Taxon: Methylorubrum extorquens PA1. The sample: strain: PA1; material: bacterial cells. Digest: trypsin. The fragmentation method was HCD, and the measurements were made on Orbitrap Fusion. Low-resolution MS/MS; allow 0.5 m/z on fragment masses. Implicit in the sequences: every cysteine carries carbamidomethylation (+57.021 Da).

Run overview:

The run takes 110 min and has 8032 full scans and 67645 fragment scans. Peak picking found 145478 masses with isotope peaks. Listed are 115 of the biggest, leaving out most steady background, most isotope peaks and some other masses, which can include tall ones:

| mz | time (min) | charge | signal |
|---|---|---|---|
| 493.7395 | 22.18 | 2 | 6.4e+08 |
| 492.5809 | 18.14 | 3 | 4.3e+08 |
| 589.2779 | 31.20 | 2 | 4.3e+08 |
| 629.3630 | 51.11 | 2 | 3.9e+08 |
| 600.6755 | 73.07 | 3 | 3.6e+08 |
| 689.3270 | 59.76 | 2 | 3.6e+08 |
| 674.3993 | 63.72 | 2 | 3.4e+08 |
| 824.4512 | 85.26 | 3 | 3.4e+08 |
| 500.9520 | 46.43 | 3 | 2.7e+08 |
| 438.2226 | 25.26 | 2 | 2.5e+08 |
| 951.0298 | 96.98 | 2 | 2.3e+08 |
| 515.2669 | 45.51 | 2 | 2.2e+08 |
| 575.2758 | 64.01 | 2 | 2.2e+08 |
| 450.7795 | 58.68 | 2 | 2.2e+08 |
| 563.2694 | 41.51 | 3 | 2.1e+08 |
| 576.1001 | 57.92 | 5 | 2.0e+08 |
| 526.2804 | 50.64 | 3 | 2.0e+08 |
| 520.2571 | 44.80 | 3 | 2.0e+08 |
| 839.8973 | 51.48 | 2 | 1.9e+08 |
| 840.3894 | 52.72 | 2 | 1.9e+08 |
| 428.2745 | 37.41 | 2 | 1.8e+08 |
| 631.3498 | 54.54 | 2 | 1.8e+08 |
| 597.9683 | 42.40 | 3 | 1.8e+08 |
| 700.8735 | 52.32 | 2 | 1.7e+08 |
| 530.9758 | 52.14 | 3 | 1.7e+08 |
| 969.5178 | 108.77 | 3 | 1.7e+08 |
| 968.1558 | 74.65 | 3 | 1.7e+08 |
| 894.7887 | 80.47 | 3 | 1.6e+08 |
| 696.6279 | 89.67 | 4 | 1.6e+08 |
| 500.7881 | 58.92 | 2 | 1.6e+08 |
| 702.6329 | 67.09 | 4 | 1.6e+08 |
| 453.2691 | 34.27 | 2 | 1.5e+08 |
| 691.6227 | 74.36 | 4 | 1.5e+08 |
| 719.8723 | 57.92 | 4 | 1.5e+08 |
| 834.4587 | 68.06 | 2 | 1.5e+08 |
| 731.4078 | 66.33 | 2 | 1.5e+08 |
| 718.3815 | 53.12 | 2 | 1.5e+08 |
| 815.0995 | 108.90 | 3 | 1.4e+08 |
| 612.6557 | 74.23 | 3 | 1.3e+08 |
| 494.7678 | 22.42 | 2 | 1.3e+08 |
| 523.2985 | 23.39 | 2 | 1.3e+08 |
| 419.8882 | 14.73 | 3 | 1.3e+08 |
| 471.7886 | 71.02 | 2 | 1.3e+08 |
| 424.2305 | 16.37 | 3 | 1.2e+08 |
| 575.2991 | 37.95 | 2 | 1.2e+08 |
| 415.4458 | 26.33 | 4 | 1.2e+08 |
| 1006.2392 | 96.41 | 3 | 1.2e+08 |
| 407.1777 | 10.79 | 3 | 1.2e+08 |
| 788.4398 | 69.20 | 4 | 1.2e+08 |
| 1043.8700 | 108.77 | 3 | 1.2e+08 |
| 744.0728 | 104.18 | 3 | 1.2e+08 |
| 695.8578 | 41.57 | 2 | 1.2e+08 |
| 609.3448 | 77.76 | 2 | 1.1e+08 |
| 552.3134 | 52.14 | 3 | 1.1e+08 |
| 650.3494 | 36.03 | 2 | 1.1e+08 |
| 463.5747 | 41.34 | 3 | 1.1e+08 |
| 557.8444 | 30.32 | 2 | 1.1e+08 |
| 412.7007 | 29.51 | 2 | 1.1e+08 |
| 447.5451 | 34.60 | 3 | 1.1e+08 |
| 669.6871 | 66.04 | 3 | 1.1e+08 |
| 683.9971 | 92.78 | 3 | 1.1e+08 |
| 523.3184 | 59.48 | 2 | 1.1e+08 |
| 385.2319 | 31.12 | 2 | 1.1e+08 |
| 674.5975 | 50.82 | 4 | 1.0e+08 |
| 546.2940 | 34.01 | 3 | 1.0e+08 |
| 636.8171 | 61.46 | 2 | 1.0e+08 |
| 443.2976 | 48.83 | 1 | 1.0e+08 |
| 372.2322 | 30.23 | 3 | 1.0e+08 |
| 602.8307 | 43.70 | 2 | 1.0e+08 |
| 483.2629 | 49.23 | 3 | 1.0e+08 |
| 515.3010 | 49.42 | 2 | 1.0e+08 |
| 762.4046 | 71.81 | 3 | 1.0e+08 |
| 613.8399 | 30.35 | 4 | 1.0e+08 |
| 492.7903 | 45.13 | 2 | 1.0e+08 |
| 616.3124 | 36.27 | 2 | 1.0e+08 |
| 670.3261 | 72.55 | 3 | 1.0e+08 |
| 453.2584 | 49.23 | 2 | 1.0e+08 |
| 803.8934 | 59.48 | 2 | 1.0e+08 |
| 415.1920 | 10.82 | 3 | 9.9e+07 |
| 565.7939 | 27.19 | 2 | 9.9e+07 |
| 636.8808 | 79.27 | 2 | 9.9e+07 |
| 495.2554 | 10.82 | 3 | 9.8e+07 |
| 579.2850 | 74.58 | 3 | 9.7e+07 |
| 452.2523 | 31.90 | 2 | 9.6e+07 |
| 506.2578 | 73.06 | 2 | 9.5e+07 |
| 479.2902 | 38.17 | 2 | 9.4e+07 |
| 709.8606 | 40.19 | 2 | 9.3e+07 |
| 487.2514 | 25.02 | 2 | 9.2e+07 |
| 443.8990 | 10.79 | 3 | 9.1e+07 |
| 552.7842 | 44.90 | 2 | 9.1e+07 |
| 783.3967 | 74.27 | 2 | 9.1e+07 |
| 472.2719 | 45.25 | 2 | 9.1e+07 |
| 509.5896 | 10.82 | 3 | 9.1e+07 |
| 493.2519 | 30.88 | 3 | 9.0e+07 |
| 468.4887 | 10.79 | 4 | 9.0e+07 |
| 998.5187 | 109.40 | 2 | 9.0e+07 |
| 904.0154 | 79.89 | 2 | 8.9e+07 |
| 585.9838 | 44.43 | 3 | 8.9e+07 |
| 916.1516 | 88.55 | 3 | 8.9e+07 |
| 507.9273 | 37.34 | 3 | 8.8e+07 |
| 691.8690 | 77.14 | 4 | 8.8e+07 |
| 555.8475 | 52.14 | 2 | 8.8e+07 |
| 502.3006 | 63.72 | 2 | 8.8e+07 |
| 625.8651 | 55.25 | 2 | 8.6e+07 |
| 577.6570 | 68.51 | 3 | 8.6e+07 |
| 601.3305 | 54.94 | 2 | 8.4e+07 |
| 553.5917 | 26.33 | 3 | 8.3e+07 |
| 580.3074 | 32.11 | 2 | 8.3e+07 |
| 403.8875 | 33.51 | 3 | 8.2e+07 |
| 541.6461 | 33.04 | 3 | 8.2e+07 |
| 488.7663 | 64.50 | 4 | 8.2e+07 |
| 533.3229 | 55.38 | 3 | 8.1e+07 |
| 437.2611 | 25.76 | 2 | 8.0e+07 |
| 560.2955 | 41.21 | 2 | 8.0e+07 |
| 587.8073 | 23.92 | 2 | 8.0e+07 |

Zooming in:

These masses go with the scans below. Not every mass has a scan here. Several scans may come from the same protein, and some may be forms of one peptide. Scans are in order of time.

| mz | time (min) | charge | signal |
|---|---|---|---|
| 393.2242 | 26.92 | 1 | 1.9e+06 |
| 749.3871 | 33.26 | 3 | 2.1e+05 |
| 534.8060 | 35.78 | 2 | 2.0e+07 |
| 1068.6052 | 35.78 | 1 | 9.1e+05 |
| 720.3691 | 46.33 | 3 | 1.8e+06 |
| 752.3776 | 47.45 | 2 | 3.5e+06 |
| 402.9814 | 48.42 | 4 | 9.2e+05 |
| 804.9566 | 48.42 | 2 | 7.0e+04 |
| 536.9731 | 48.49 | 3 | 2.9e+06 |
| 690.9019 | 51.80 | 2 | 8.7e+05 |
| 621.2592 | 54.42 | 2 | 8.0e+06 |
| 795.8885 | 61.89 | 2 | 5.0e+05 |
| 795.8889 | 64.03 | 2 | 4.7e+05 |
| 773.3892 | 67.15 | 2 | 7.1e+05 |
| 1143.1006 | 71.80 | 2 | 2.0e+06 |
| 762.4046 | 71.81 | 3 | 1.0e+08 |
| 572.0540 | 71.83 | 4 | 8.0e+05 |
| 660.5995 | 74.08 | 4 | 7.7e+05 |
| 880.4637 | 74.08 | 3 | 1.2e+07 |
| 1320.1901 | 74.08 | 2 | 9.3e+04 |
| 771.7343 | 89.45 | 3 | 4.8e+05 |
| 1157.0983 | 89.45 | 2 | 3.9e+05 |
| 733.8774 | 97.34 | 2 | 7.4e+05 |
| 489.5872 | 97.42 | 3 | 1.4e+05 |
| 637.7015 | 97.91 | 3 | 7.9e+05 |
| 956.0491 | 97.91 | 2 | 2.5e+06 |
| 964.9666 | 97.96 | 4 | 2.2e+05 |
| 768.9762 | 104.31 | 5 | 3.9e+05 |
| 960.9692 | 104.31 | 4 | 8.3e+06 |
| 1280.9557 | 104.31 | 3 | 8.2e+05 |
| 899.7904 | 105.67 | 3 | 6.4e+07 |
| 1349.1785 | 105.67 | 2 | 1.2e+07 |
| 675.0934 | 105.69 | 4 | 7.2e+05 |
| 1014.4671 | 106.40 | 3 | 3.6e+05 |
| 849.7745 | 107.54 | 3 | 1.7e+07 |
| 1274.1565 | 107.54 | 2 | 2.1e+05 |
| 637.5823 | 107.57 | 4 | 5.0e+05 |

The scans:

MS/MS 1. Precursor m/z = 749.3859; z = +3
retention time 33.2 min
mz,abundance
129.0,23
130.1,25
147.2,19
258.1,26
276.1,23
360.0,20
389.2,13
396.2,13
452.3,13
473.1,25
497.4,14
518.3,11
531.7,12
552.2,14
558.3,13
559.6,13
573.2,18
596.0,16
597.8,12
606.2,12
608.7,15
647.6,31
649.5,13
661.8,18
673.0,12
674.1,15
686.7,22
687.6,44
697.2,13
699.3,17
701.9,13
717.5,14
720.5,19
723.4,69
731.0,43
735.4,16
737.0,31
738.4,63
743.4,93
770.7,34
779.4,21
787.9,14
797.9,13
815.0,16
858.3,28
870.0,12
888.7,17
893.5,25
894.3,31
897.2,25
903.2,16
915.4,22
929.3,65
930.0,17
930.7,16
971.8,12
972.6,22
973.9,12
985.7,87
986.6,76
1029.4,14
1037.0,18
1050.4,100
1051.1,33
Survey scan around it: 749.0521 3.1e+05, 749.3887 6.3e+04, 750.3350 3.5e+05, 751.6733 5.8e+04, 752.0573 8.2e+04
Peaks accounted for: no ion series assigned
Peptide call: unassigned

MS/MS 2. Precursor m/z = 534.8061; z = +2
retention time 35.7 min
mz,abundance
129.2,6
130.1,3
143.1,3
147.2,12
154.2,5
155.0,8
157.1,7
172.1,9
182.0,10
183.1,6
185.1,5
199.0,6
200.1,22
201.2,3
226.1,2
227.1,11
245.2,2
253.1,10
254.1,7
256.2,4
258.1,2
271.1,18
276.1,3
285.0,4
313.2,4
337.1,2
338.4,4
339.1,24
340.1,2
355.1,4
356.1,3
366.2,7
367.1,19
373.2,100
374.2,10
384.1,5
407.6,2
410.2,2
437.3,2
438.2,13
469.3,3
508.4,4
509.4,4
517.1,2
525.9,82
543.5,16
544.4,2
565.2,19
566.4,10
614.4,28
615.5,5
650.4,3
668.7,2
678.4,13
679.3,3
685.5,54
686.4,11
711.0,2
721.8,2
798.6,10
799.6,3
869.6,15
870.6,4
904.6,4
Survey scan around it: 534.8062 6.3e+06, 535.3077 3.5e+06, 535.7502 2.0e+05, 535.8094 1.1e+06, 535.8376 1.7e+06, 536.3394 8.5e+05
Peaks accounted for: 129.2: y1-H2O, 147.2: y1, 172.1: a2, 182.0: b2-H2O, 200.1: b2, 253.1: b3-H2O, 271.1: b3, 276.1: y2, 366.2: b4-H2O, 367.1: b4-NH3, 373.2: y3, 374.2: y3 M+1, 384.1: b4, 437.3: b5-H2O, 438.2: b5-NH3, 469.3: y4-NH3, 508.4: b6-H2O, 525.9: p-H2O++, 543.5: y5, 544.4: y5 M+1, 565.2: b7-H2O, 614.4: y6, 615.5: y6 M+1, 678.4: b8-H2O, 679.3: b8-H2O M+1, 685.5: y7, 686.4: y7 M+1, 798.6: y8, 799.6: y8 M+1, 869.6: y9, 870.6: y9 M+1, 904.6: b10-H2O
Peptide call: QAAIAAGIPEK
Certainty: confident
Alternatives: none
From: Beta-ketothiolase (KEC54_19050, A0AAX3WAP5, Methylorubrum extorquens)

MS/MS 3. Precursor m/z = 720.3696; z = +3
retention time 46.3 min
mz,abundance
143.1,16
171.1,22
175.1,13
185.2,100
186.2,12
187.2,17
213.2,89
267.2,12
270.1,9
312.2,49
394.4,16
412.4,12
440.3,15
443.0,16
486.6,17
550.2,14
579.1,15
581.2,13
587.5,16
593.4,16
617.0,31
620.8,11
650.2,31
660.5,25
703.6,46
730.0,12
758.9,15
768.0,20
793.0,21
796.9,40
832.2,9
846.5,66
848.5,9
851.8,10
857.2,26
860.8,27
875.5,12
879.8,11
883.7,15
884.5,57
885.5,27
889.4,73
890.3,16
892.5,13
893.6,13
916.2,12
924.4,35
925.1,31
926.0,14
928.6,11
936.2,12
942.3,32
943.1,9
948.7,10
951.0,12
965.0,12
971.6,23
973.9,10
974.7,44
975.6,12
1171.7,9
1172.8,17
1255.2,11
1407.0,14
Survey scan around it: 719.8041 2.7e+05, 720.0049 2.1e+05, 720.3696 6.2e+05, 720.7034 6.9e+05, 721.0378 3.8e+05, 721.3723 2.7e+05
Peaks accounted for: 175.1: y1, 185.2: a2, 213.2: b2, 312.2: b3, 394.4: y6++, 440.3: b5, 443.0: y7++, 617.0: y17+++, 703.6: y12++, 758.9: y13-H2O++, 768.0: y13++, 832.2: y14++, 860.8: y15++, 884.5: y7, 885.5: y7 M+1, 889.4: y16++, 924.4: y17++, 965.0: y18-H2O++, 971.6: y8, 973.9: y18++, 1171.7: y10
Peptide call: VIVAGGQESM(ox)SLSPHAQYLR
Certainty: confident
Alternatives: none
From: Beta-ketothiolase (KEC54_19050, A0AAX3WAP5, Methylorubrum extorquens)

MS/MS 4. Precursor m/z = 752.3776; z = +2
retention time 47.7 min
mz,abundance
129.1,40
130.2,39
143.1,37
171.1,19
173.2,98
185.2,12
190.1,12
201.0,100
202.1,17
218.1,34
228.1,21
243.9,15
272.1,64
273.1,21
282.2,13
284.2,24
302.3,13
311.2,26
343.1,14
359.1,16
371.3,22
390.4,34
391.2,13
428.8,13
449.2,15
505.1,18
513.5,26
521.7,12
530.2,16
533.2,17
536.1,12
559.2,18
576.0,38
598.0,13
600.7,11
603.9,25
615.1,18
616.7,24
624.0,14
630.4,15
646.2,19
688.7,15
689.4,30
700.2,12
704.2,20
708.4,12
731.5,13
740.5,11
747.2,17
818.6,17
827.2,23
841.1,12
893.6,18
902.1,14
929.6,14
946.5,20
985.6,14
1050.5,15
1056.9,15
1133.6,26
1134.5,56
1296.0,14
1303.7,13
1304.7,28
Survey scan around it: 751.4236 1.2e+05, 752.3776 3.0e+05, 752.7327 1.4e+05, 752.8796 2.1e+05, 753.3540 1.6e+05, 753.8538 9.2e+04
Peaks accounted for: 129.1: y1-H2O, 173.2: a2, 201.0: b2, 218.1: y2, 272.1: b3, 343.1: a4, 371.3: b4, 390.4: y4, 505.1: y5, 559.2: b6 or y6-NH3, 576.0: y6, 616.7: y12++, 689.4: y7, 1133.6: y11, 1303.7: y13
Peptide call: TVAVGMQQIAN(deam)GDAK
Certainty: confident
Alternatives: none
From: Beta-ketothiolase (KEC54_19050, A0AAX3WAP5, Methylorubrum extorquens)

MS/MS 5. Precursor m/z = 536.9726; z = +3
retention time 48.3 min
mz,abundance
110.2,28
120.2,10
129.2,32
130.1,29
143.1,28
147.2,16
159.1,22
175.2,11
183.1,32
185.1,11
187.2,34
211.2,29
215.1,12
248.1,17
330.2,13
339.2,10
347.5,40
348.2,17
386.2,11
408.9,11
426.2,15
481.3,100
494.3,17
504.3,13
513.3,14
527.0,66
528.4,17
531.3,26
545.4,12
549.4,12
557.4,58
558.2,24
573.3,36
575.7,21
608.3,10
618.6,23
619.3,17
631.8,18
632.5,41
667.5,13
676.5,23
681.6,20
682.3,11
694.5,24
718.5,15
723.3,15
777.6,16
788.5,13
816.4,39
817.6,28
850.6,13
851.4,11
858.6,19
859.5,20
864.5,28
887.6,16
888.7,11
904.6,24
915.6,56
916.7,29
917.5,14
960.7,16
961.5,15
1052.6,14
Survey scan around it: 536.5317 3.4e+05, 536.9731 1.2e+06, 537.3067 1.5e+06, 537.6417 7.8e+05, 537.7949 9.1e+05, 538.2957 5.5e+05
Peaks accounted for: 110.2: imm(H), 129.2: a1 or y1-H2O, 147.2: y1, 159.1: imm(W), 248.1: y2, 330.2: y3-NH3, 347.5: y3, 408.9: b7++, 527.0: b9++, 531.3: p-H2O+++, 557.4: y5, 558.2: y5 M+1, 573.3: b5, 575.7: b10++, 631.8: b11++, 676.5: y6-H2O, 681.6: b12++, 694.5: y6, 816.4: b7, 850.6: y8, 915.6: b8, 916.7: b8 M+1, 1052.6: b9
Peptide call: RLTMAWGVHPIVTK
Certainty: confident
Alternatives: none
From: Pyruvate kinase (pyk, A0A1S1P7P5, Methylorubrum extorquens)

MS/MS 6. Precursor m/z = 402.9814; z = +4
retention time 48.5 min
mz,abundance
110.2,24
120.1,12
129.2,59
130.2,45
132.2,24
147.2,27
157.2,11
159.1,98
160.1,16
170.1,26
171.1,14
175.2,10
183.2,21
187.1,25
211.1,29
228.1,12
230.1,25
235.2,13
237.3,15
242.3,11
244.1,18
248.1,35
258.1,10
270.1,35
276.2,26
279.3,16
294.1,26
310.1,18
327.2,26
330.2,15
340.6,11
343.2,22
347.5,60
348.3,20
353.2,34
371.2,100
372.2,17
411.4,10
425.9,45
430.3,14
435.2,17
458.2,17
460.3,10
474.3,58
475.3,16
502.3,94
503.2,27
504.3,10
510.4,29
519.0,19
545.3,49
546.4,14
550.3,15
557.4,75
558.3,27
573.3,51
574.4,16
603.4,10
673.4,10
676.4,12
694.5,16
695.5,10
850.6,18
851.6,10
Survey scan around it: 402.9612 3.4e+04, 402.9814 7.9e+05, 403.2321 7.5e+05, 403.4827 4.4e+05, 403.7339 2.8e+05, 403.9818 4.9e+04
Same neutral mass as scan 5, at another charge and at about the same time. The peaks in common include that scan's b5, y1, y2, y5, y6 and y8.
Peaks accounted for: 110.2: imm(H), 129.2: a1, 147.2: y1, 159.1: imm(W), 230.1: y2-H2O, 242.3: a2, 248.1: y2, 270.1: b2, 279.3: y5++, 330.2: y3-NH3, 343.2: a3, 353.2: b3-H2O, 371.2: b3, 372.2: b3 M+1, 425.9: y8++, 458.2: b8++, 460.3: y4, 474.3: a4, 502.3: b4, 503.2: b4 M+1, 519.0: y9++, 545.3: a5 or y10-H2O++, 557.4: y5, 558.3: y5 M+1, 573.3: b5, 574.4: b5 M+1, 676.4: y6-H2O, 694.5: y6, 850.6: y8, 851.6: y8 M+1
Peptide call: RLTMAWGVHPIVTK
Certainty: confident
Alternatives: none
From: Pyruvate kinase (pyk, A0A1S1P7P5, Methylorubrum extorquens)

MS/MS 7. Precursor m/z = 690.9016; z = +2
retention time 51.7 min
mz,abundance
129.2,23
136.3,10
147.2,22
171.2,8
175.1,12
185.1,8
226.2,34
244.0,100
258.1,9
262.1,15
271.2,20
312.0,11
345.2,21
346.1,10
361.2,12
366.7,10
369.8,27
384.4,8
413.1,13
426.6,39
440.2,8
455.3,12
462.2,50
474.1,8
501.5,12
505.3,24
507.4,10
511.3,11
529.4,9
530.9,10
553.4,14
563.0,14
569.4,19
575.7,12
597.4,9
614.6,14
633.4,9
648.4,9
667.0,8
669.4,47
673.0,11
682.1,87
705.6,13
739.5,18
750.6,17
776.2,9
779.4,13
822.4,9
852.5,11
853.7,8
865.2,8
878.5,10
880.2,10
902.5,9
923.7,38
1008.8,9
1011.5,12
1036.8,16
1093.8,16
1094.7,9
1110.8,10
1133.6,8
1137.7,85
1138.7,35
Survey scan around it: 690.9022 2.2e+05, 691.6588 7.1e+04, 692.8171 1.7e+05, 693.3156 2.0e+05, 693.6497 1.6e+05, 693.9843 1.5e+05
Peaks accounted for: 129.2: y1-H2O, 147.2: y1, 226.2: y2-H2O, 244.0: y2, 271.2: b2, 345.2: y3, 507.4: y10++, 529.4: y5, 553.4: b5, 682.1: p-H2O++, 739.5: b7, 852.5: b8, 923.7: b9, 1036.8: b10, 1093.8: y11-NH3, 1094.7: y11-NH3 M+1, 1110.8: y11, 1137.7: b11, 1138.7: b11 M+1
Peptide call: (carb)-ARPNASVIALTPK
Certainty: doubtful
Alternatives: none
From: Pyruvate kinase (pyk, A0A1S1P7P5, Methylorubrum extorquens), if the peptide is right

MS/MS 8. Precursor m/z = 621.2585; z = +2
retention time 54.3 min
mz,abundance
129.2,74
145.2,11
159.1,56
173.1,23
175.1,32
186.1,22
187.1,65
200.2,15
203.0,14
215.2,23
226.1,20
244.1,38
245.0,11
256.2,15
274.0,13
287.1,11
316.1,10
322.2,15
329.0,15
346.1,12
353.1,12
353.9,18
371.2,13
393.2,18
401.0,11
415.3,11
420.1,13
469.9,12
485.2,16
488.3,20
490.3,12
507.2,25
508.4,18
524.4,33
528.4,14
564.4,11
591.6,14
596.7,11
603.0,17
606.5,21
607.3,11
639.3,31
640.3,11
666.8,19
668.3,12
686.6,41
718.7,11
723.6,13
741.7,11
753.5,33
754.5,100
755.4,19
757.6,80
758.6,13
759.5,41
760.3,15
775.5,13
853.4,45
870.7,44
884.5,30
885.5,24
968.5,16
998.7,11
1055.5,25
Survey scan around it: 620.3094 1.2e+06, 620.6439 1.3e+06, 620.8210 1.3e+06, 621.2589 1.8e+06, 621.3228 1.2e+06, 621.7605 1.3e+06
Peaks accounted for: 159.1: a2, 175.1: y1, 187.1: b2, 256.2: b3-H2O, 274.0: b3, 322.2: y2, 371.2: b4-H2O, 393.2: y3, 488.3: b5, 507.2: y4-NH3, 524.4: y4, 528.4: y9++, 639.3: y5, 640.3: y5 M+1, 754.5: y6, 755.4: y6 M+1, 853.4: y7, 968.5: y8, 1055.5: y9
Peptide call: DASDVDDMAFR
Certainty: confident
Alternatives: none
From: Pyruvate kinase (pyk, A0A1S1P7P5, Methylorubrum extorquens)

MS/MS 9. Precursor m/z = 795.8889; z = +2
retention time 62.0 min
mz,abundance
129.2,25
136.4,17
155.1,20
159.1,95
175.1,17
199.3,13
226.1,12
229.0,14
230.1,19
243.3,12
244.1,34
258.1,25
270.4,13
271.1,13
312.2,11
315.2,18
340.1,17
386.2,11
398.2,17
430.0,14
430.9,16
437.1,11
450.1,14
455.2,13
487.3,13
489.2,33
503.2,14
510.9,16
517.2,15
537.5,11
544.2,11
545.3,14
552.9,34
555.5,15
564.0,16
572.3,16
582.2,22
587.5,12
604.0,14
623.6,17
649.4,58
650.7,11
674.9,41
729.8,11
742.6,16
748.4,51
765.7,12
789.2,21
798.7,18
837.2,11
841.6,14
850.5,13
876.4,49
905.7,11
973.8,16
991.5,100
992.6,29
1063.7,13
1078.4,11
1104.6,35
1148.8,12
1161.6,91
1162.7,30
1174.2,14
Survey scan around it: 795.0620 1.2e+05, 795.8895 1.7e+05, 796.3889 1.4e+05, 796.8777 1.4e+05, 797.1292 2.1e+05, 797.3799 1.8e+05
Peaks accounted for: 155.1: b2-H2O, 159.1: imm(W), 175.1: y1, 226.1: b3-H2O, 244.1: b3, 271.1: y2-NH3, 430.0: b4 or y8-H2O++, 487.3: b5, 489.2: y5, 552.9: y10++, 582.2: b6-H2O, 649.4: y6, 748.4: y7, 876.4: y8, 991.5: y9, 992.6: y9 M+1, 1104.6: y10, 1161.6: y11, 1162.7: y11 M+1
Peptide call: ATAWGLN(deam)QVCGSGLR
Certainty: confident
Alternatives: none
From: Beta-ketothiolase (KEC54_19050, A0AAX3WAP5, Methylorubrum extorquens)

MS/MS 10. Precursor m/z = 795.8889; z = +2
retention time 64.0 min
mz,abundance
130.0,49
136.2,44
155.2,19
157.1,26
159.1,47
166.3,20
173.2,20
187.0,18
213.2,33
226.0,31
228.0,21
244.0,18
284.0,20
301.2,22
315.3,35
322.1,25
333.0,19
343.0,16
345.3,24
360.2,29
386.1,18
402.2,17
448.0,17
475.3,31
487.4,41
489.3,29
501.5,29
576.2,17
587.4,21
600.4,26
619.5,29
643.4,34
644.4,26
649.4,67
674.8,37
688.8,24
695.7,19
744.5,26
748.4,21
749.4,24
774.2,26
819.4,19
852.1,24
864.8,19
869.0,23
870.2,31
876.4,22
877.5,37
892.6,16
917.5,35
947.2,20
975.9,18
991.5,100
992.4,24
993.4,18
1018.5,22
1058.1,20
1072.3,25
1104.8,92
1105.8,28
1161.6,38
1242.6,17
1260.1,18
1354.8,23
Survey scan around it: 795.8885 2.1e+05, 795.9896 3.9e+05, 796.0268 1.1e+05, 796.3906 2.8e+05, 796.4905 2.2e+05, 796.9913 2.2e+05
Same precursor as scan 9, but 2 min later. The peaks in common include that scan's b5, y5, y6, y7, y8, y9, y10 and y11.
Peaks accounted for: 155.2: b2-H2O, 157.1: y1-H2O, 159.1: imm(W), 173.2: b2, 345.3: y3, 402.2: a4, 487.4: b5, 489.3: y5, 600.4: b6, 649.4: y6, 674.8: y12++, 748.4: y7, 876.4: y8, 991.5: y9, 992.4: y9 M+1, 1104.8: y10, 1105.8: y10 M+1, 1161.6: y11
Peptide call: ATAWGLN(deam)QVCGSGLR
Certainty: tentative
Alternatives: ATAWGLNQ(deam)VCGSGLR (tentative)
From: Beta-ketothiolase (KEC54_19050, A0AAX3WAP5, Methylorubrum extorquens)

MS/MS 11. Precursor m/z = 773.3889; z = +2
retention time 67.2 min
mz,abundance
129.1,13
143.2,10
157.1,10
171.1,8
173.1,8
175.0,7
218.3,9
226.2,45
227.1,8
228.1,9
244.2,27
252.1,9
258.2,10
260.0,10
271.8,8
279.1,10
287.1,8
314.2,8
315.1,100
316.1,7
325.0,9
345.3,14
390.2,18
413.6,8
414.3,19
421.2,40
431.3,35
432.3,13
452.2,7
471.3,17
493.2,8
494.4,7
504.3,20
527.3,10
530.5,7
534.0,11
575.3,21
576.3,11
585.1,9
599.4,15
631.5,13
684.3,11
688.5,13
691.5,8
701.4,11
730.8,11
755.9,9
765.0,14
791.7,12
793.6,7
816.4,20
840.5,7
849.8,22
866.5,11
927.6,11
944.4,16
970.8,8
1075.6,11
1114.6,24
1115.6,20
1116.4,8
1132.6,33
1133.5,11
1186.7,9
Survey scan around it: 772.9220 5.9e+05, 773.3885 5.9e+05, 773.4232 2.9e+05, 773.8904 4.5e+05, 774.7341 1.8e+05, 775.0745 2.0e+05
Peaks accounted for: 129.1: y1-H2O, 218.3: y2, 226.2: b2-H2O, 244.2: b2, 287.1: a3, 315.1: b3, 390.2: y4, 414.3: b4, 471.3: b5, 504.3: y5, 575.3: y6, 688.5: y7, 701.4: y14++, 816.4: y8, 840.5: b8-H2O, 944.4: y9, 1075.6: y10, 1114.6: y11-H2O, 1132.6: y11, 1133.5: y11 M+1
Peptide call: (carb)-TVAVGMQQIANGDAK
Certainty: fairly confident
Alternatives: none
From: Beta-ketothiolase (KEC54_19050, A0AAX3WAP5, Methylorubrum extorquens)

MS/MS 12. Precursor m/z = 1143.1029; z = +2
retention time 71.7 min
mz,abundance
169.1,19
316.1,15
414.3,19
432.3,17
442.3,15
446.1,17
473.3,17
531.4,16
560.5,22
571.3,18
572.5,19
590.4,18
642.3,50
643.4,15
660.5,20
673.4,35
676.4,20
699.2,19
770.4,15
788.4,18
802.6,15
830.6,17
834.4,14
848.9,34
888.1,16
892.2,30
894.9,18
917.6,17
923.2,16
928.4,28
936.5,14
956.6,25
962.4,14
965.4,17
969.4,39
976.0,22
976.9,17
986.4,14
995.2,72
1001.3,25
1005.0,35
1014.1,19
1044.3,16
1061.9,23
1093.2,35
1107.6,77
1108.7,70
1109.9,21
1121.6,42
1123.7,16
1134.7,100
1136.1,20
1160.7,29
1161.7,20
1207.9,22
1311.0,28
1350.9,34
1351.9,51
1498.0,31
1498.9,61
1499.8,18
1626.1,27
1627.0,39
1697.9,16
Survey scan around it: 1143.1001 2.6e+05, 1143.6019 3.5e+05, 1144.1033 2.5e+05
Peaks accounted for: 414.3: a5 or y4-H2O, 432.3: y4, 442.3: b5, 560.5: y6, 571.3: b6-H2O, 642.3: b7-H2O, 643.4: b7-H2O M+1, 660.5: b7, 673.4: y7, 770.4: b9-H2O, 788.4: b9, 802.6: y8, 848.9: y18++, 892.2: b19++, 917.6: b10-H2O, 1044.3: y22++, 1107.6: y11, 1160.7: b13-H2O, 1161.7: b13-H2O M+1, 1350.9: y14, 1498.0: y15, 1626.1: y17
Peptide call: TPVGSFAGAFGSVPAHELGATAIK
Certainty: confident
Alternatives: none
From: Beta-ketothiolase (KEC54_19050, A0AAX3WAP5, Methylorubrum extorquens)

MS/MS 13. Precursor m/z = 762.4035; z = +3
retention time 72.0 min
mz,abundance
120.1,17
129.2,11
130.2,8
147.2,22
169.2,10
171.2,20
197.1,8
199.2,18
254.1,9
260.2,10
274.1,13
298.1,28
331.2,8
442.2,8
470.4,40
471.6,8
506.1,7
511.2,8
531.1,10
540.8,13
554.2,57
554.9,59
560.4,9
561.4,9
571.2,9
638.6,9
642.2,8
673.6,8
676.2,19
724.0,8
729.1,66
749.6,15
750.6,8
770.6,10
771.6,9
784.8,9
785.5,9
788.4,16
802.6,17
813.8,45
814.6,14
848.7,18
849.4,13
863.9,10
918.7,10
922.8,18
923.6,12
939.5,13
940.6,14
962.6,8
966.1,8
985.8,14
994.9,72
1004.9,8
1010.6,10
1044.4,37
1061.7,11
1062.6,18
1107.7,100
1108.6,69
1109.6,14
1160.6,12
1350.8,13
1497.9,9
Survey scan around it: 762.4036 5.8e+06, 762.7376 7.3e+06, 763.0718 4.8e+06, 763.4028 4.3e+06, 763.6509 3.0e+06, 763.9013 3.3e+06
The same neutral mass as scan 12, in a different charge state and at about the same time. The peaks in common include scan 12's b9, y6, y7, y8, y11, y14, y15 and y22++.
Peaks accounted for: 120.1: imm(F), 129.2: y1-H2O, 147.2: y1, 171.2: a2, 199.2: b2, 260.2: y2, 298.1: b3, 331.2: y3, 442.2: b5, 470.4: y9++, 506.1: y10++, 554.2: y11++, 560.4: y6, 638.6: b14++ or y13-H2O++, 673.6: y7, 676.2: y14++, 729.1: y23+++, 749.6: y15++, 788.4: b9, 802.6: y8, 813.8: y17++, 849.4: y18++, 863.9: b18++, 918.7: b20-H2O++, 922.8: y19++, 939.5: y9, 966.1: y20++, 985.8: y21-H2O++, 994.9: y21++, 1010.6: y10, 1044.4: y22++, 1107.7: y11, 1108.6: y11 M+1, 1350.8: y14, 1497.9: y15
Peptide call: TPVGSFAGAFGSVPAHELGATAIK
Certainty: confident
Alternatives: none
From: Beta-ketothiolase (KEC54_19050, A0AAX3WAP5, Methylorubrum extorquens)

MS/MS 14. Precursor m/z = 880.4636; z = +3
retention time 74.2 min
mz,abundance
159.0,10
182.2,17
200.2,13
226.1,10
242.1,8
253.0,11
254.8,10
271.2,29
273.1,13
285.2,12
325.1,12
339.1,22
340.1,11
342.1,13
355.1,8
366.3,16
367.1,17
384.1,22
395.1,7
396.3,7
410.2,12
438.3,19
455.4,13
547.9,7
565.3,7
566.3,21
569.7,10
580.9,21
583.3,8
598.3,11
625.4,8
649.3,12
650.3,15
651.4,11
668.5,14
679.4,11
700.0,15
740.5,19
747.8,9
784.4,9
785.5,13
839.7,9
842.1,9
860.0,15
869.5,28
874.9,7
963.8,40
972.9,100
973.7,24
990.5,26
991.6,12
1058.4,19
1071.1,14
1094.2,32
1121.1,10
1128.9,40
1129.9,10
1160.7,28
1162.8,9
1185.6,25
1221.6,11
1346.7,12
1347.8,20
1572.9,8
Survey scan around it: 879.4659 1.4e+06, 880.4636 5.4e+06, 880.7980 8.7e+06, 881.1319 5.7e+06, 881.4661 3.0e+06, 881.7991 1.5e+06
Compared with scan 2, the neutral mass is about 1570.77 Da heavier. Shared peaks include that scan's b2, b3 and b4.
Peaks accounted for: 159.0: imm(W), 182.2: b2-H2O, 200.2: b2, 271.2: b3, 366.3: b4-H2O, 384.1: b4, 438.3: b5-NH3, 455.4: b5, 565.3: b7-H2O, 566.3: b7-NH3, 580.9: y11++, 583.3: b7, 649.3: y6, 668.5: a8, 679.4: b8-NH3, 740.5: b15++, 874.9: p-H2O+++, 963.8: y18-H2O++, 972.9: y18++, 990.5: y9, 991.6: y9 M+1, 1128.9: y22++, 1160.7: y11, 1185.6: y23++, 1346.7: y12, 1572.9: y15-NH3
Peptide call: QAAIAAGIPEKATAWGLNQVCGSGLR
Certainty: fairly confident
Alternatives: none
From: Beta-ketothiolase (KEC54_19050, A0AAX3WAP5, Methylorubrum extorquens)

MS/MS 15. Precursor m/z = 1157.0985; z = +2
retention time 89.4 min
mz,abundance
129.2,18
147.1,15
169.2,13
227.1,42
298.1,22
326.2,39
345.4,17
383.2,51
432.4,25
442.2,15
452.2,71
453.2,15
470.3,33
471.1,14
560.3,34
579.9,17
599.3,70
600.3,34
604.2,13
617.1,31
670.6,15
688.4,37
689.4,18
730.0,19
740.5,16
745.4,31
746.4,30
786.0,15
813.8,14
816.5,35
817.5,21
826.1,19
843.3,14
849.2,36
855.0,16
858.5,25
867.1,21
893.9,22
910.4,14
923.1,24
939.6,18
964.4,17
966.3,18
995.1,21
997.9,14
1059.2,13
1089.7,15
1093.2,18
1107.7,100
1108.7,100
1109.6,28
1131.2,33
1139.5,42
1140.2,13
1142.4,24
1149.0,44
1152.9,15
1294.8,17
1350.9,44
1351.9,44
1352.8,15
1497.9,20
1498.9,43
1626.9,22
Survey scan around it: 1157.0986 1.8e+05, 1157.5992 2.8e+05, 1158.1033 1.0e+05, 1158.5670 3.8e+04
Compared with scan 12, the neutral mass is about 27.99 Da heavier. Recurring here: that scan's y4, y6, y11, y14, y15 and y18++. Shifted by that mass: scan 12's b5 to 470.3, b7 to 688.4, b9 to 816.5.
Peaks accounted for: 129.2: y1-H2O, 147.1: y1, 227.1: b2, 298.1: a3, 326.2: b3, 383.2: b4, 432.4: y4, 442.2: a5, 470.3: b5, 560.3: y6, 599.3: b6-H2O, 600.3: b6-H2O M+1, 604.2: y12++, 688.4: b7, 689.4: b7 M+1, 740.5: y15-H2O++, 745.4: b8, 813.8: y17++, 816.5: b9, 817.5: b9 M+1, 849.2: y18++, 939.6: y9, 966.3: y20++, 1107.7: y11, 1149.0: p-NH3++, 1350.9: y14, 1351.9: y14 M+1, 1497.9: y15
Peptide call: (fo)-TPVGSFAGAFGSVPAHELGATAIK
Certainty: fairly confident
Alternatives: none
From: Beta-ketothiolase (KEC54_19050, A0AAX3WAP5, Methylorubrum extorquens)

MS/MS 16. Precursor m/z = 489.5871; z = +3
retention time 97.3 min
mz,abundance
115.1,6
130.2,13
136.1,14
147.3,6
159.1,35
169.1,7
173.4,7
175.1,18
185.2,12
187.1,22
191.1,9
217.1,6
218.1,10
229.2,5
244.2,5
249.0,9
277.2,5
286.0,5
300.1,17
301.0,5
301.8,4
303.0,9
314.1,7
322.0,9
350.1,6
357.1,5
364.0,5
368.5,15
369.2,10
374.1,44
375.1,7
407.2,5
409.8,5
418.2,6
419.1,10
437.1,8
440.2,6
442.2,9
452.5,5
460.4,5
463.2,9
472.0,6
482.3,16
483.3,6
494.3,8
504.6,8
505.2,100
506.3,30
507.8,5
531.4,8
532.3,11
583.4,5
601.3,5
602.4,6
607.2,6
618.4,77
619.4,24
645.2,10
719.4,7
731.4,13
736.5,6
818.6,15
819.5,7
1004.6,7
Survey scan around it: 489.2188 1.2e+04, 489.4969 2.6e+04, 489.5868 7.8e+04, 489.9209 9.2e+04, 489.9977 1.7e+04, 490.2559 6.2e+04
Peaks accounted for: 136.1: imm(Y), 159.1: imm(W), 169.1: b2-H2O, 175.1: y1, 187.1: b2, 300.1: b3, 303.0: y2, 368.5: b6++, 374.1: y3, 375.1: y3 M+1, 409.8: y7++, 463.2: b4, 505.2: y4, 506.3: y4 M+1, 601.3: y5-NH3, 618.4: y5, 619.4: y5 M+1, 731.4: y6, 736.5: b6, 1004.6: y8
Peptide call: DALYWSILMAQR
Certainty: confident
Alternatives: none
From: Pyruvate kinase (pyk, A0A1S1P7P5, Methylorubrum extorquens)

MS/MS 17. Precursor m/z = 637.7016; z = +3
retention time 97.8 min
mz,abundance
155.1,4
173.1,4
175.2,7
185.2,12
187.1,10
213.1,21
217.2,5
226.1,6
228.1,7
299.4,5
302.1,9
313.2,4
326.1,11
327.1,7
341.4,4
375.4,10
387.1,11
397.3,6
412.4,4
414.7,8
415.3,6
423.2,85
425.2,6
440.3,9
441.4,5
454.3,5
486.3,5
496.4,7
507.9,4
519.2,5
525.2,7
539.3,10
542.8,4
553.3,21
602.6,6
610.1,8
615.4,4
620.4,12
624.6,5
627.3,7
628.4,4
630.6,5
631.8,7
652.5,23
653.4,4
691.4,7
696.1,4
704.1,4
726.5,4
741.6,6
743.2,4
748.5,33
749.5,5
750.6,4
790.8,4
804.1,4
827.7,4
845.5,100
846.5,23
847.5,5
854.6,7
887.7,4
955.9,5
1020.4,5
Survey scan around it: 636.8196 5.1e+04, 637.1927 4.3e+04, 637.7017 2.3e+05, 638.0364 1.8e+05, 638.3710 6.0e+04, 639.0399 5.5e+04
Peaks accounted for: 175.2: y1, 185.2: a2, 213.1: b2 or b4++, 423.2: y8++, 496.4: b5, 553.3: b6, 620.4: y5, 630.6: y12++, 652.5: b7, 653.4: b7 M+1, 691.4: y6, 748.5: y7, 845.5: y8, 846.5: y8 M+1
Peptide call: VIIVAGVPFGIPGATNMVR
Certainty: confident
Alternatives: none
From: Pyruvate kinase (pyk, A0A1S1P7P5, Methylorubrum extorquens)

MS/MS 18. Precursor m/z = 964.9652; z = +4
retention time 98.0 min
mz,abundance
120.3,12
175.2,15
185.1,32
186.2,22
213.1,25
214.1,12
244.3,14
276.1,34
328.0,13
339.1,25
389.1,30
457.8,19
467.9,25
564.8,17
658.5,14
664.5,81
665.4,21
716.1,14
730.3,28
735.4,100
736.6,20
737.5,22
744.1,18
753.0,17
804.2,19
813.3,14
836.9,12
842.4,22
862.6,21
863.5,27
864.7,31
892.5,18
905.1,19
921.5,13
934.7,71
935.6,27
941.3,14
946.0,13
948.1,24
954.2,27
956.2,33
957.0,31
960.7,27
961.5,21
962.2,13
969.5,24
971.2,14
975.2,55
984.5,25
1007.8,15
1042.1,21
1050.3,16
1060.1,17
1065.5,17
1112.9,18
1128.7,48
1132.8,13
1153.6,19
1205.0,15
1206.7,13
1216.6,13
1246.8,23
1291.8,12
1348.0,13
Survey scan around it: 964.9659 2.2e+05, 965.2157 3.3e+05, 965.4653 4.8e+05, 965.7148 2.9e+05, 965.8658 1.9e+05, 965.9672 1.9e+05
Peaks accounted for: 120.3: imm(F), 175.2: y1, 185.1: a2, 213.1: b2, 276.1: y2, 328.0: b3, 389.1: y3, 467.9: y8++, 664.5: y5, 665.4: y5 M+1, 735.4: y6, 863.5: y7, 934.7: y8, 935.6: y8 M+1, 960.7: p-H2O++++, 975.2: b26+++, 1112.9: b19++, 1205.0: b21++, 1246.8: b22-H2O++
Peptide call: LVDTM(ox)IKDGLWDAFNGYHMGQTAENVAQAFQLTR
Certainty: tentative
Alternatives: LVDTMIKDGLWDAFNGYHM(ox)GQTAENVAQAFQLTR (tentative)
From: Beta-ketothiolase (KEC54_19050, A0AAX3WAP5, Methylorubrum extorquens)

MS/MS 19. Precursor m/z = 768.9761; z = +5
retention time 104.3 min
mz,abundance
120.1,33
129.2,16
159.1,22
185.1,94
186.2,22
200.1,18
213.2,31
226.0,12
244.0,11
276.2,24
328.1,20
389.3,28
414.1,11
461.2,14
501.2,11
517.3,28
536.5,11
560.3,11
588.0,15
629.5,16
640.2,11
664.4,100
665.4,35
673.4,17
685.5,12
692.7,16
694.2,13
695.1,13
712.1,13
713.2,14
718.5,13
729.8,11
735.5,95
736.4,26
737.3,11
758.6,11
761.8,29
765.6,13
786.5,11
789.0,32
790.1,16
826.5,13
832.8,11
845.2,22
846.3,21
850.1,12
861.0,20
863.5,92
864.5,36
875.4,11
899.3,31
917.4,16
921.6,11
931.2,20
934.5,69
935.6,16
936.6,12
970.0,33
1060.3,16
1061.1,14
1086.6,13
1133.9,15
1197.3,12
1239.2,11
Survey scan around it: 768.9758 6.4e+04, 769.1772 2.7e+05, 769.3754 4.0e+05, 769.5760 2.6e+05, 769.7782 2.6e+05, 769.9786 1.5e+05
Peaks accounted for: 120.1: imm(F), 159.1: imm(W), 185.1: a2, 213.2: b2, 276.2: y2, 389.3: y3, 517.3: y4, 560.3: b5, 664.4: y5, 665.4: y5 M+1, 673.4: b6, 729.8: b13++, 735.5: y6, 736.4: y6 M+1, 765.6: p-H2O^5, 789.0: y14++, 863.5: y7, 864.5: y7 M+1, 934.5: y8, 935.6: y8 M+1, 1086.6: b10, 1197.3: b21++
Peptide call: LVDTMIKDGLWDAFNGYHMGQTAENVAQAFQLTR
Certainty: confident
Alternatives: none
From: Beta-ketothiolase (KEC54_19050, A0AAX3WAP5, Methylorubrum extorquens)

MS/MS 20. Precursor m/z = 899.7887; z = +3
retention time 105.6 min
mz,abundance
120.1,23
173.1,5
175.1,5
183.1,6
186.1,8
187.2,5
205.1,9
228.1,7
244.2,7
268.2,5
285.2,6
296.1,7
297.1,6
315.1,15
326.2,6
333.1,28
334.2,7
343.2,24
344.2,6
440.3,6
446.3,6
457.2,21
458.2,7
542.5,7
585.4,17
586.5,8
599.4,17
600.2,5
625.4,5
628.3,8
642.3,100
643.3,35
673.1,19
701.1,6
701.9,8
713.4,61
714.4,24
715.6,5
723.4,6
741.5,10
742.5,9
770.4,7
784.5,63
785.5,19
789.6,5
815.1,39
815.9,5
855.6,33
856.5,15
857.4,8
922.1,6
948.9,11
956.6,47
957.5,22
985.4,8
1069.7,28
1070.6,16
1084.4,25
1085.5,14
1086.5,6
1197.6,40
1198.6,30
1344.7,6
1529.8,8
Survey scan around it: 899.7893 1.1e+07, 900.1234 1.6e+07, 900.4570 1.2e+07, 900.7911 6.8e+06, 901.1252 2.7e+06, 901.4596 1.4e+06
Peaks accounted for: 120.1: imm(F), 175.1: y1, 315.1: b4, 326.2: y3-NH3, 343.2: y3, 440.3: y4-NH3, 457.2: y4, 458.2: y4 M+1, 585.4: y5, 586.5: y5 M+1, 599.4: b12++, 642.3: y6 or b7, 673.1: b13++, 713.4: y7, 714.4: y7 M+1, 723.4: b8-H2O, 741.5: b8, 784.5: y8, 785.5: y8 M+1, 815.1: b16++, 855.6: y9, 948.9: b19-H2O++, 956.6: y10, 985.4: b10, 1069.7: y11, 1070.6: y11 M+1, 1084.4: b11, 1085.5: b11 M+1, 1197.6: b12, 1198.6: b12 M+1, 1344.7: b13, 1529.8: b15
Peptide call: AGVSPDDVDEVIFGQVLTAAAGQNPAR
Certainty: confident
Alternatives: none
From: Beta-ketothiolase (KEC54_19050, A0AAX3WAP5, Methylorubrum extorquens)

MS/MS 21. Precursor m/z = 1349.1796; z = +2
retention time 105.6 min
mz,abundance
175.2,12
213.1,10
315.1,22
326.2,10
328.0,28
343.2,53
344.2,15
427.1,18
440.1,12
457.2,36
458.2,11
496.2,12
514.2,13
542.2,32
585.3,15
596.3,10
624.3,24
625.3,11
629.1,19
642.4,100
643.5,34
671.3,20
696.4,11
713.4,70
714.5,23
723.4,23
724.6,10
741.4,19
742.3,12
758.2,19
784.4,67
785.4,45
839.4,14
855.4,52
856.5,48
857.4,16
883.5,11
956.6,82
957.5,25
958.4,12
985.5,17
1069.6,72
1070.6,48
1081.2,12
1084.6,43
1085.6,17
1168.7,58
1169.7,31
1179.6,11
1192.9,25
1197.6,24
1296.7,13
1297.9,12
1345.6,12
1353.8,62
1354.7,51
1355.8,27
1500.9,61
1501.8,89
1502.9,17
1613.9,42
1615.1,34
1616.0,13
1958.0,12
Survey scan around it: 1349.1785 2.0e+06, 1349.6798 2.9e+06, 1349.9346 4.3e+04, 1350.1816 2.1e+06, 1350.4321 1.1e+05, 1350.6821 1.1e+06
The same neutral mass as scan 20, in a different charge state and at about the same time. Recurring here: that scan's y3, y4, y5, y7, y8, y9, y10 and y11.
Peaks accounted for: 175.2: y1, 315.1: b4, 326.2: y3-NH3, 343.2: y3, 457.2: y4, 458.2: y4 M+1, 585.3: y5, 624.3: b7-H2O, 625.3: b7-H2O M+1, 642.4: y6, 643.5: y6 M+1, 696.4: y7-NH3, 713.4: y7, 714.5: y7 M+1, 723.4: b8-H2O, 724.6: b8-H2O M+1, 741.4: b8, 784.4: y8, 839.4: b9-NH3, 855.4: y9, 956.6: y10, 957.5: y10 M+1, 985.5: b10, 1069.6: y11, 1070.6: y11 M+1, 1084.6: b11, 1085.6: b11 M+1, 1168.7: y12, 1169.7: y12 M+1, 1179.6: b12-H2O, 1197.6: b12, 1296.7: y13, 1297.9: y13 M+1, 1353.8: y14, 1354.7: y14 M+1, 1500.9: y15, 1613.9: y16, 1615.1: y16 M+1
Peptide call: AGVSPDDVDEVIFGQVLTAAAGQNPAR
Certainty: confident
Alternatives: none
From: Beta-ketothiolase (KEC54_19050, A0AAX3WAP5, Methylorubrum extorquens)

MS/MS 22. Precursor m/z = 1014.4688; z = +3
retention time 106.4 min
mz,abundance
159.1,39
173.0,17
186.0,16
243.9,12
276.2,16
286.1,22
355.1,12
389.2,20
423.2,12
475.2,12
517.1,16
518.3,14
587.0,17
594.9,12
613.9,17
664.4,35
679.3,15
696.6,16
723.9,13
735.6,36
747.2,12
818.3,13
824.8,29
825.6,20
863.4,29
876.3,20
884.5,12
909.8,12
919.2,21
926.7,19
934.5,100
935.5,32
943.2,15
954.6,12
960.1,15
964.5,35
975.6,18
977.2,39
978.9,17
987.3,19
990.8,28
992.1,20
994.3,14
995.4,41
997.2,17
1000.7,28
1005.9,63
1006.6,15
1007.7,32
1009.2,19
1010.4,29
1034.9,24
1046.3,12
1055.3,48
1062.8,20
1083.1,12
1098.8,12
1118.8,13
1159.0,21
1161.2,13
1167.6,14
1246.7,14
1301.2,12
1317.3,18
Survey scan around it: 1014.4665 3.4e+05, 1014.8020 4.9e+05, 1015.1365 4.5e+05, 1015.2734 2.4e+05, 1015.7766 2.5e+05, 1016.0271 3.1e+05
Relative to scan 19, the neutral mass is about 799.46 Da lighter. Shared peaks include scan 19's y2, y3, y4, y5, y6, y7 and y8.
Peaks accounted for: 159.1: imm(W), 173.0: b2, 276.2: y2, 286.1: b3, 389.2: y3, 517.1: y4, 587.0: b5, 664.4: y5, 735.6: y6, 863.4: y7, 934.5: y8, 935.5: y8 M+1, 977.2: b9
Peptide call: DGLWDAFN(deam)GYHMGQTAENVAQAFQLTR
Certainty: tentative
Alternatives: DGLWDAFNGYHMGQTAEN(deam)VAQAFQLTR (doubtful); DGLWDAFNGYHMGQ(deam)TAENVAQAFQLTR (doubtful)
From: Beta-ketothiolase (KEC54_19050, A0AAX3WAP5, Methylorubrum extorquens), if the peptide is right

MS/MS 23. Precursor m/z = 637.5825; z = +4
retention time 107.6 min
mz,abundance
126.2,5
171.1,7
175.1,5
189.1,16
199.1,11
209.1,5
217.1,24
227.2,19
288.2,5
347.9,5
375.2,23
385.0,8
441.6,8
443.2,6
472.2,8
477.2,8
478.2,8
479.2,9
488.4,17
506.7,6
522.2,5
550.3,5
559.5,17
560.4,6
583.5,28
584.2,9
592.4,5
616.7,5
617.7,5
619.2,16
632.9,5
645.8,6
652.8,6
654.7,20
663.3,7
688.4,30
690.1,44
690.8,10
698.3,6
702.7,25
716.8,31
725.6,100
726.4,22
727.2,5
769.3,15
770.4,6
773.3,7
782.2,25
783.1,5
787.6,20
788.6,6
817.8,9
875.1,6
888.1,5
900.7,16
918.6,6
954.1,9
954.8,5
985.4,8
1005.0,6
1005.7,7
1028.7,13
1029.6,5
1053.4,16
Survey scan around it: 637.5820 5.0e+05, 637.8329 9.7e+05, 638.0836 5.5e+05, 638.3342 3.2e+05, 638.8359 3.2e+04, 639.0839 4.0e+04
Peaks accounted for: 175.1: y1, 189.1: a2, 199.1: b2-H2O, 217.1: b2, 288.2: y2, 375.2: y3, 443.2: b4, 488.4: y4, 559.5: y5, 560.4: y5 M+1, 583.5: y10++, 619.2: y11++, 654.7: y12++, 688.4: y6, 690.1: y13++, 702.7: y21+++, 725.6: y14++, 782.2: y15++, 787.6: y7, 788.6: y7 M+1, 817.8: y16++, 875.1: y17++, 900.7: y8, 918.6: y18++, 954.1: y19++, 985.4: b10, 1028.7: y9, 1029.6: y9 M+1, 1053.4: y21++
Peptide call: SEPEPTASDAIAAAAHQIVEALSLR
Certainty: confident
Alternatives: none
From: Pyruvate kinase (pyk, A0A1S1P7P5, Methylorubrum extorquens)

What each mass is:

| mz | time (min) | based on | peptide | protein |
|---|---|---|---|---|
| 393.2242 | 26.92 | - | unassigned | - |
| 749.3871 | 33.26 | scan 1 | unassigned | - |
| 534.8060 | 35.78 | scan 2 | QAAIAAGIPEK | Beta-ketothiolase (A0AAX3WAP5) |
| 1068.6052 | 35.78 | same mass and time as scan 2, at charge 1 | QAAIAAGIPEK | Beta-ketothiolase (A0AAX3WAP5) |
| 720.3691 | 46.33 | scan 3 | VIVAGGQESM(ox)SLSPHAQYLR | Beta-ketothiolase (A0AAX3WAP5) |
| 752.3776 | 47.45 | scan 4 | TVAVGMQQIAN(deam)GDAK | Beta-ketothiolase (A0AAX3WAP5) |
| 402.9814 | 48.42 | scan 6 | RLTMAWGVHPIVTK | pyk |
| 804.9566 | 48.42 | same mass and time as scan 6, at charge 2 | RLTMAWGVHPIVTK | pyk |
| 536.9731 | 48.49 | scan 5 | RLTMAWGVHPIVTK | pyk |
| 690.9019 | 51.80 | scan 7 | (carb)-ARPNASVIALTPK (only a guess) | pyk, if the peptide is right |
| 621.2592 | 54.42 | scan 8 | DASDVDDMAFR | pyk |
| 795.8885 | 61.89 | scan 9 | ATAWGLN(deam)QVCGSGLR | Beta-ketothiolase (A0AAX3WAP5) |
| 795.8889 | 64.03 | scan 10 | ATAWGLN(deam)QVCGSGLR (site uncertain) | Beta-ketothiolase (A0AAX3WAP5) |
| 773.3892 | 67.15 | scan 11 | (carb)-TVAVGMQQIANGDAK | Beta-ketothiolase (A0AAX3WAP5) |
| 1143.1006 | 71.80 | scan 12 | TPVGSFAGAFGSVPAHELGATAIK | Beta-ketothiolase (A0AAX3WAP5) |
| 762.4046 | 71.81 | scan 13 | TPVGSFAGAFGSVPAHELGATAIK | Beta-ketothiolase (A0AAX3WAP5) |
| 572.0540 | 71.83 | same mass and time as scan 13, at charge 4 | TPVGSFAGAFGSVPAHELGATAIK | Beta-ketothiolase (A0AAX3WAP5) |
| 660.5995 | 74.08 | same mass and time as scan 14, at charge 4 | QAAIAAGIPEKATAWGLNQVCGSGLR | Beta-ketothiolase (A0AAX3WAP5) |
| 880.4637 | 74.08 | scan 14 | QAAIAAGIPEKATAWGLNQVCGSGLR | Beta-ketothiolase (A0AAX3WAP5) |
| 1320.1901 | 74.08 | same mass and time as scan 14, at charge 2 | QAAIAAGIPEKATAWGLNQVCGSGLR | Beta-ketothiolase (A0AAX3WAP5) |
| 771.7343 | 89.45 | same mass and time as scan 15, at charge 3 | (fo)-TPVGSFAGAFGSVPAHELGATAIK | Beta-ketothiolase (A0AAX3WAP5) |
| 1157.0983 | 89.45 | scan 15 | (fo)-TPVGSFAGAFGSVPAHELGATAIK | Beta-ketothiolase (A0AAX3WAP5) |
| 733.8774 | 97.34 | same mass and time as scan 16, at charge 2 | DALYWSILMAQR | pyk |
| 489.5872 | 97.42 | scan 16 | DALYWSILMAQR | pyk |
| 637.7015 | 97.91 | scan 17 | VIIVAGVPFGIPGATNMVR | pyk |
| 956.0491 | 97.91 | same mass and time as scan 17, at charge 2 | VIIVAGVPFGIPGATNMVR | pyk |
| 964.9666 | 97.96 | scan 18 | LVDTM(ox)IKDGLWDAFNGYHMGQTAENVAQAFQLTR (site uncertain) | Beta-ketothiolase (A0AAX3WAP5) |
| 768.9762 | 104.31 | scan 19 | LVDTMIKDGLWDAFNGYHMGQTAENVAQAFQLTR | Beta-ketothiolase (A0AAX3WAP5) |
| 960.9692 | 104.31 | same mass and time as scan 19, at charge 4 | LVDTMIKDGLWDAFNGYHMGQTAENVAQAFQLTR | Beta-ketothiolase (A0AAX3WAP5) |
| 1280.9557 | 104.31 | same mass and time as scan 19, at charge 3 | LVDTMIKDGLWDAFNGYHMGQTAENVAQAFQLTR | Beta-ketothiolase (A0AAX3WAP5) |
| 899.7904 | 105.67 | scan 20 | AGVSPDDVDEVIFGQVLTAAAGQNPAR | Beta-ketothiolase (A0AAX3WAP5) |
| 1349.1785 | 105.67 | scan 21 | AGVSPDDVDEVIFGQVLTAAAGQNPAR | Beta-ketothiolase (A0AAX3WAP5) |
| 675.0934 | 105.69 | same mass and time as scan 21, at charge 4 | AGVSPDDVDEVIFGQVLTAAAGQNPAR | Beta-ketothiolase (A0AAX3WAP5) |
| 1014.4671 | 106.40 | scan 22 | DGLWDAFN(deam)GYHMGQTAENVAQAFQLTR (uncertain) | Beta-ketothiolase (A0AAX3WAP5), if the peptide is right |
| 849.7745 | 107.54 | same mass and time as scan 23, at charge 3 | SEPEPTASDAIAAAAHQIVEALSLR | pyk |
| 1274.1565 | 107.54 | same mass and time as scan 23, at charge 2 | SEPEPTASDAIAAAAHQIVEALSLR | pyk |
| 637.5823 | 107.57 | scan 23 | SEPEPTASDAIAAAAHQIVEALSLR | pyk |

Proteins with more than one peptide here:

- Scans 2, 3, 4, 9, 10, 11, 12, 13, 14, 15, 18, 19, 20 and 21: 8 peptides of Beta-ketothiolase (KEC54_19050, A0AAX3WAP5, Methylorubrum extorquens). These scans cover residues 15-38, 44-131 and 141-174 of its 394 residues. Scan 22 may belong here too.
- Scans 5, 6, 8, 16, 17 and 23: 5 peptides of Pyruvate kinase (pyk, A0A1S1P7P5, Methylorubrum extorquens). These scans cover residues 335-371, 407-431 and 448-466 of its 478 residues. Scan 7 may belong here too.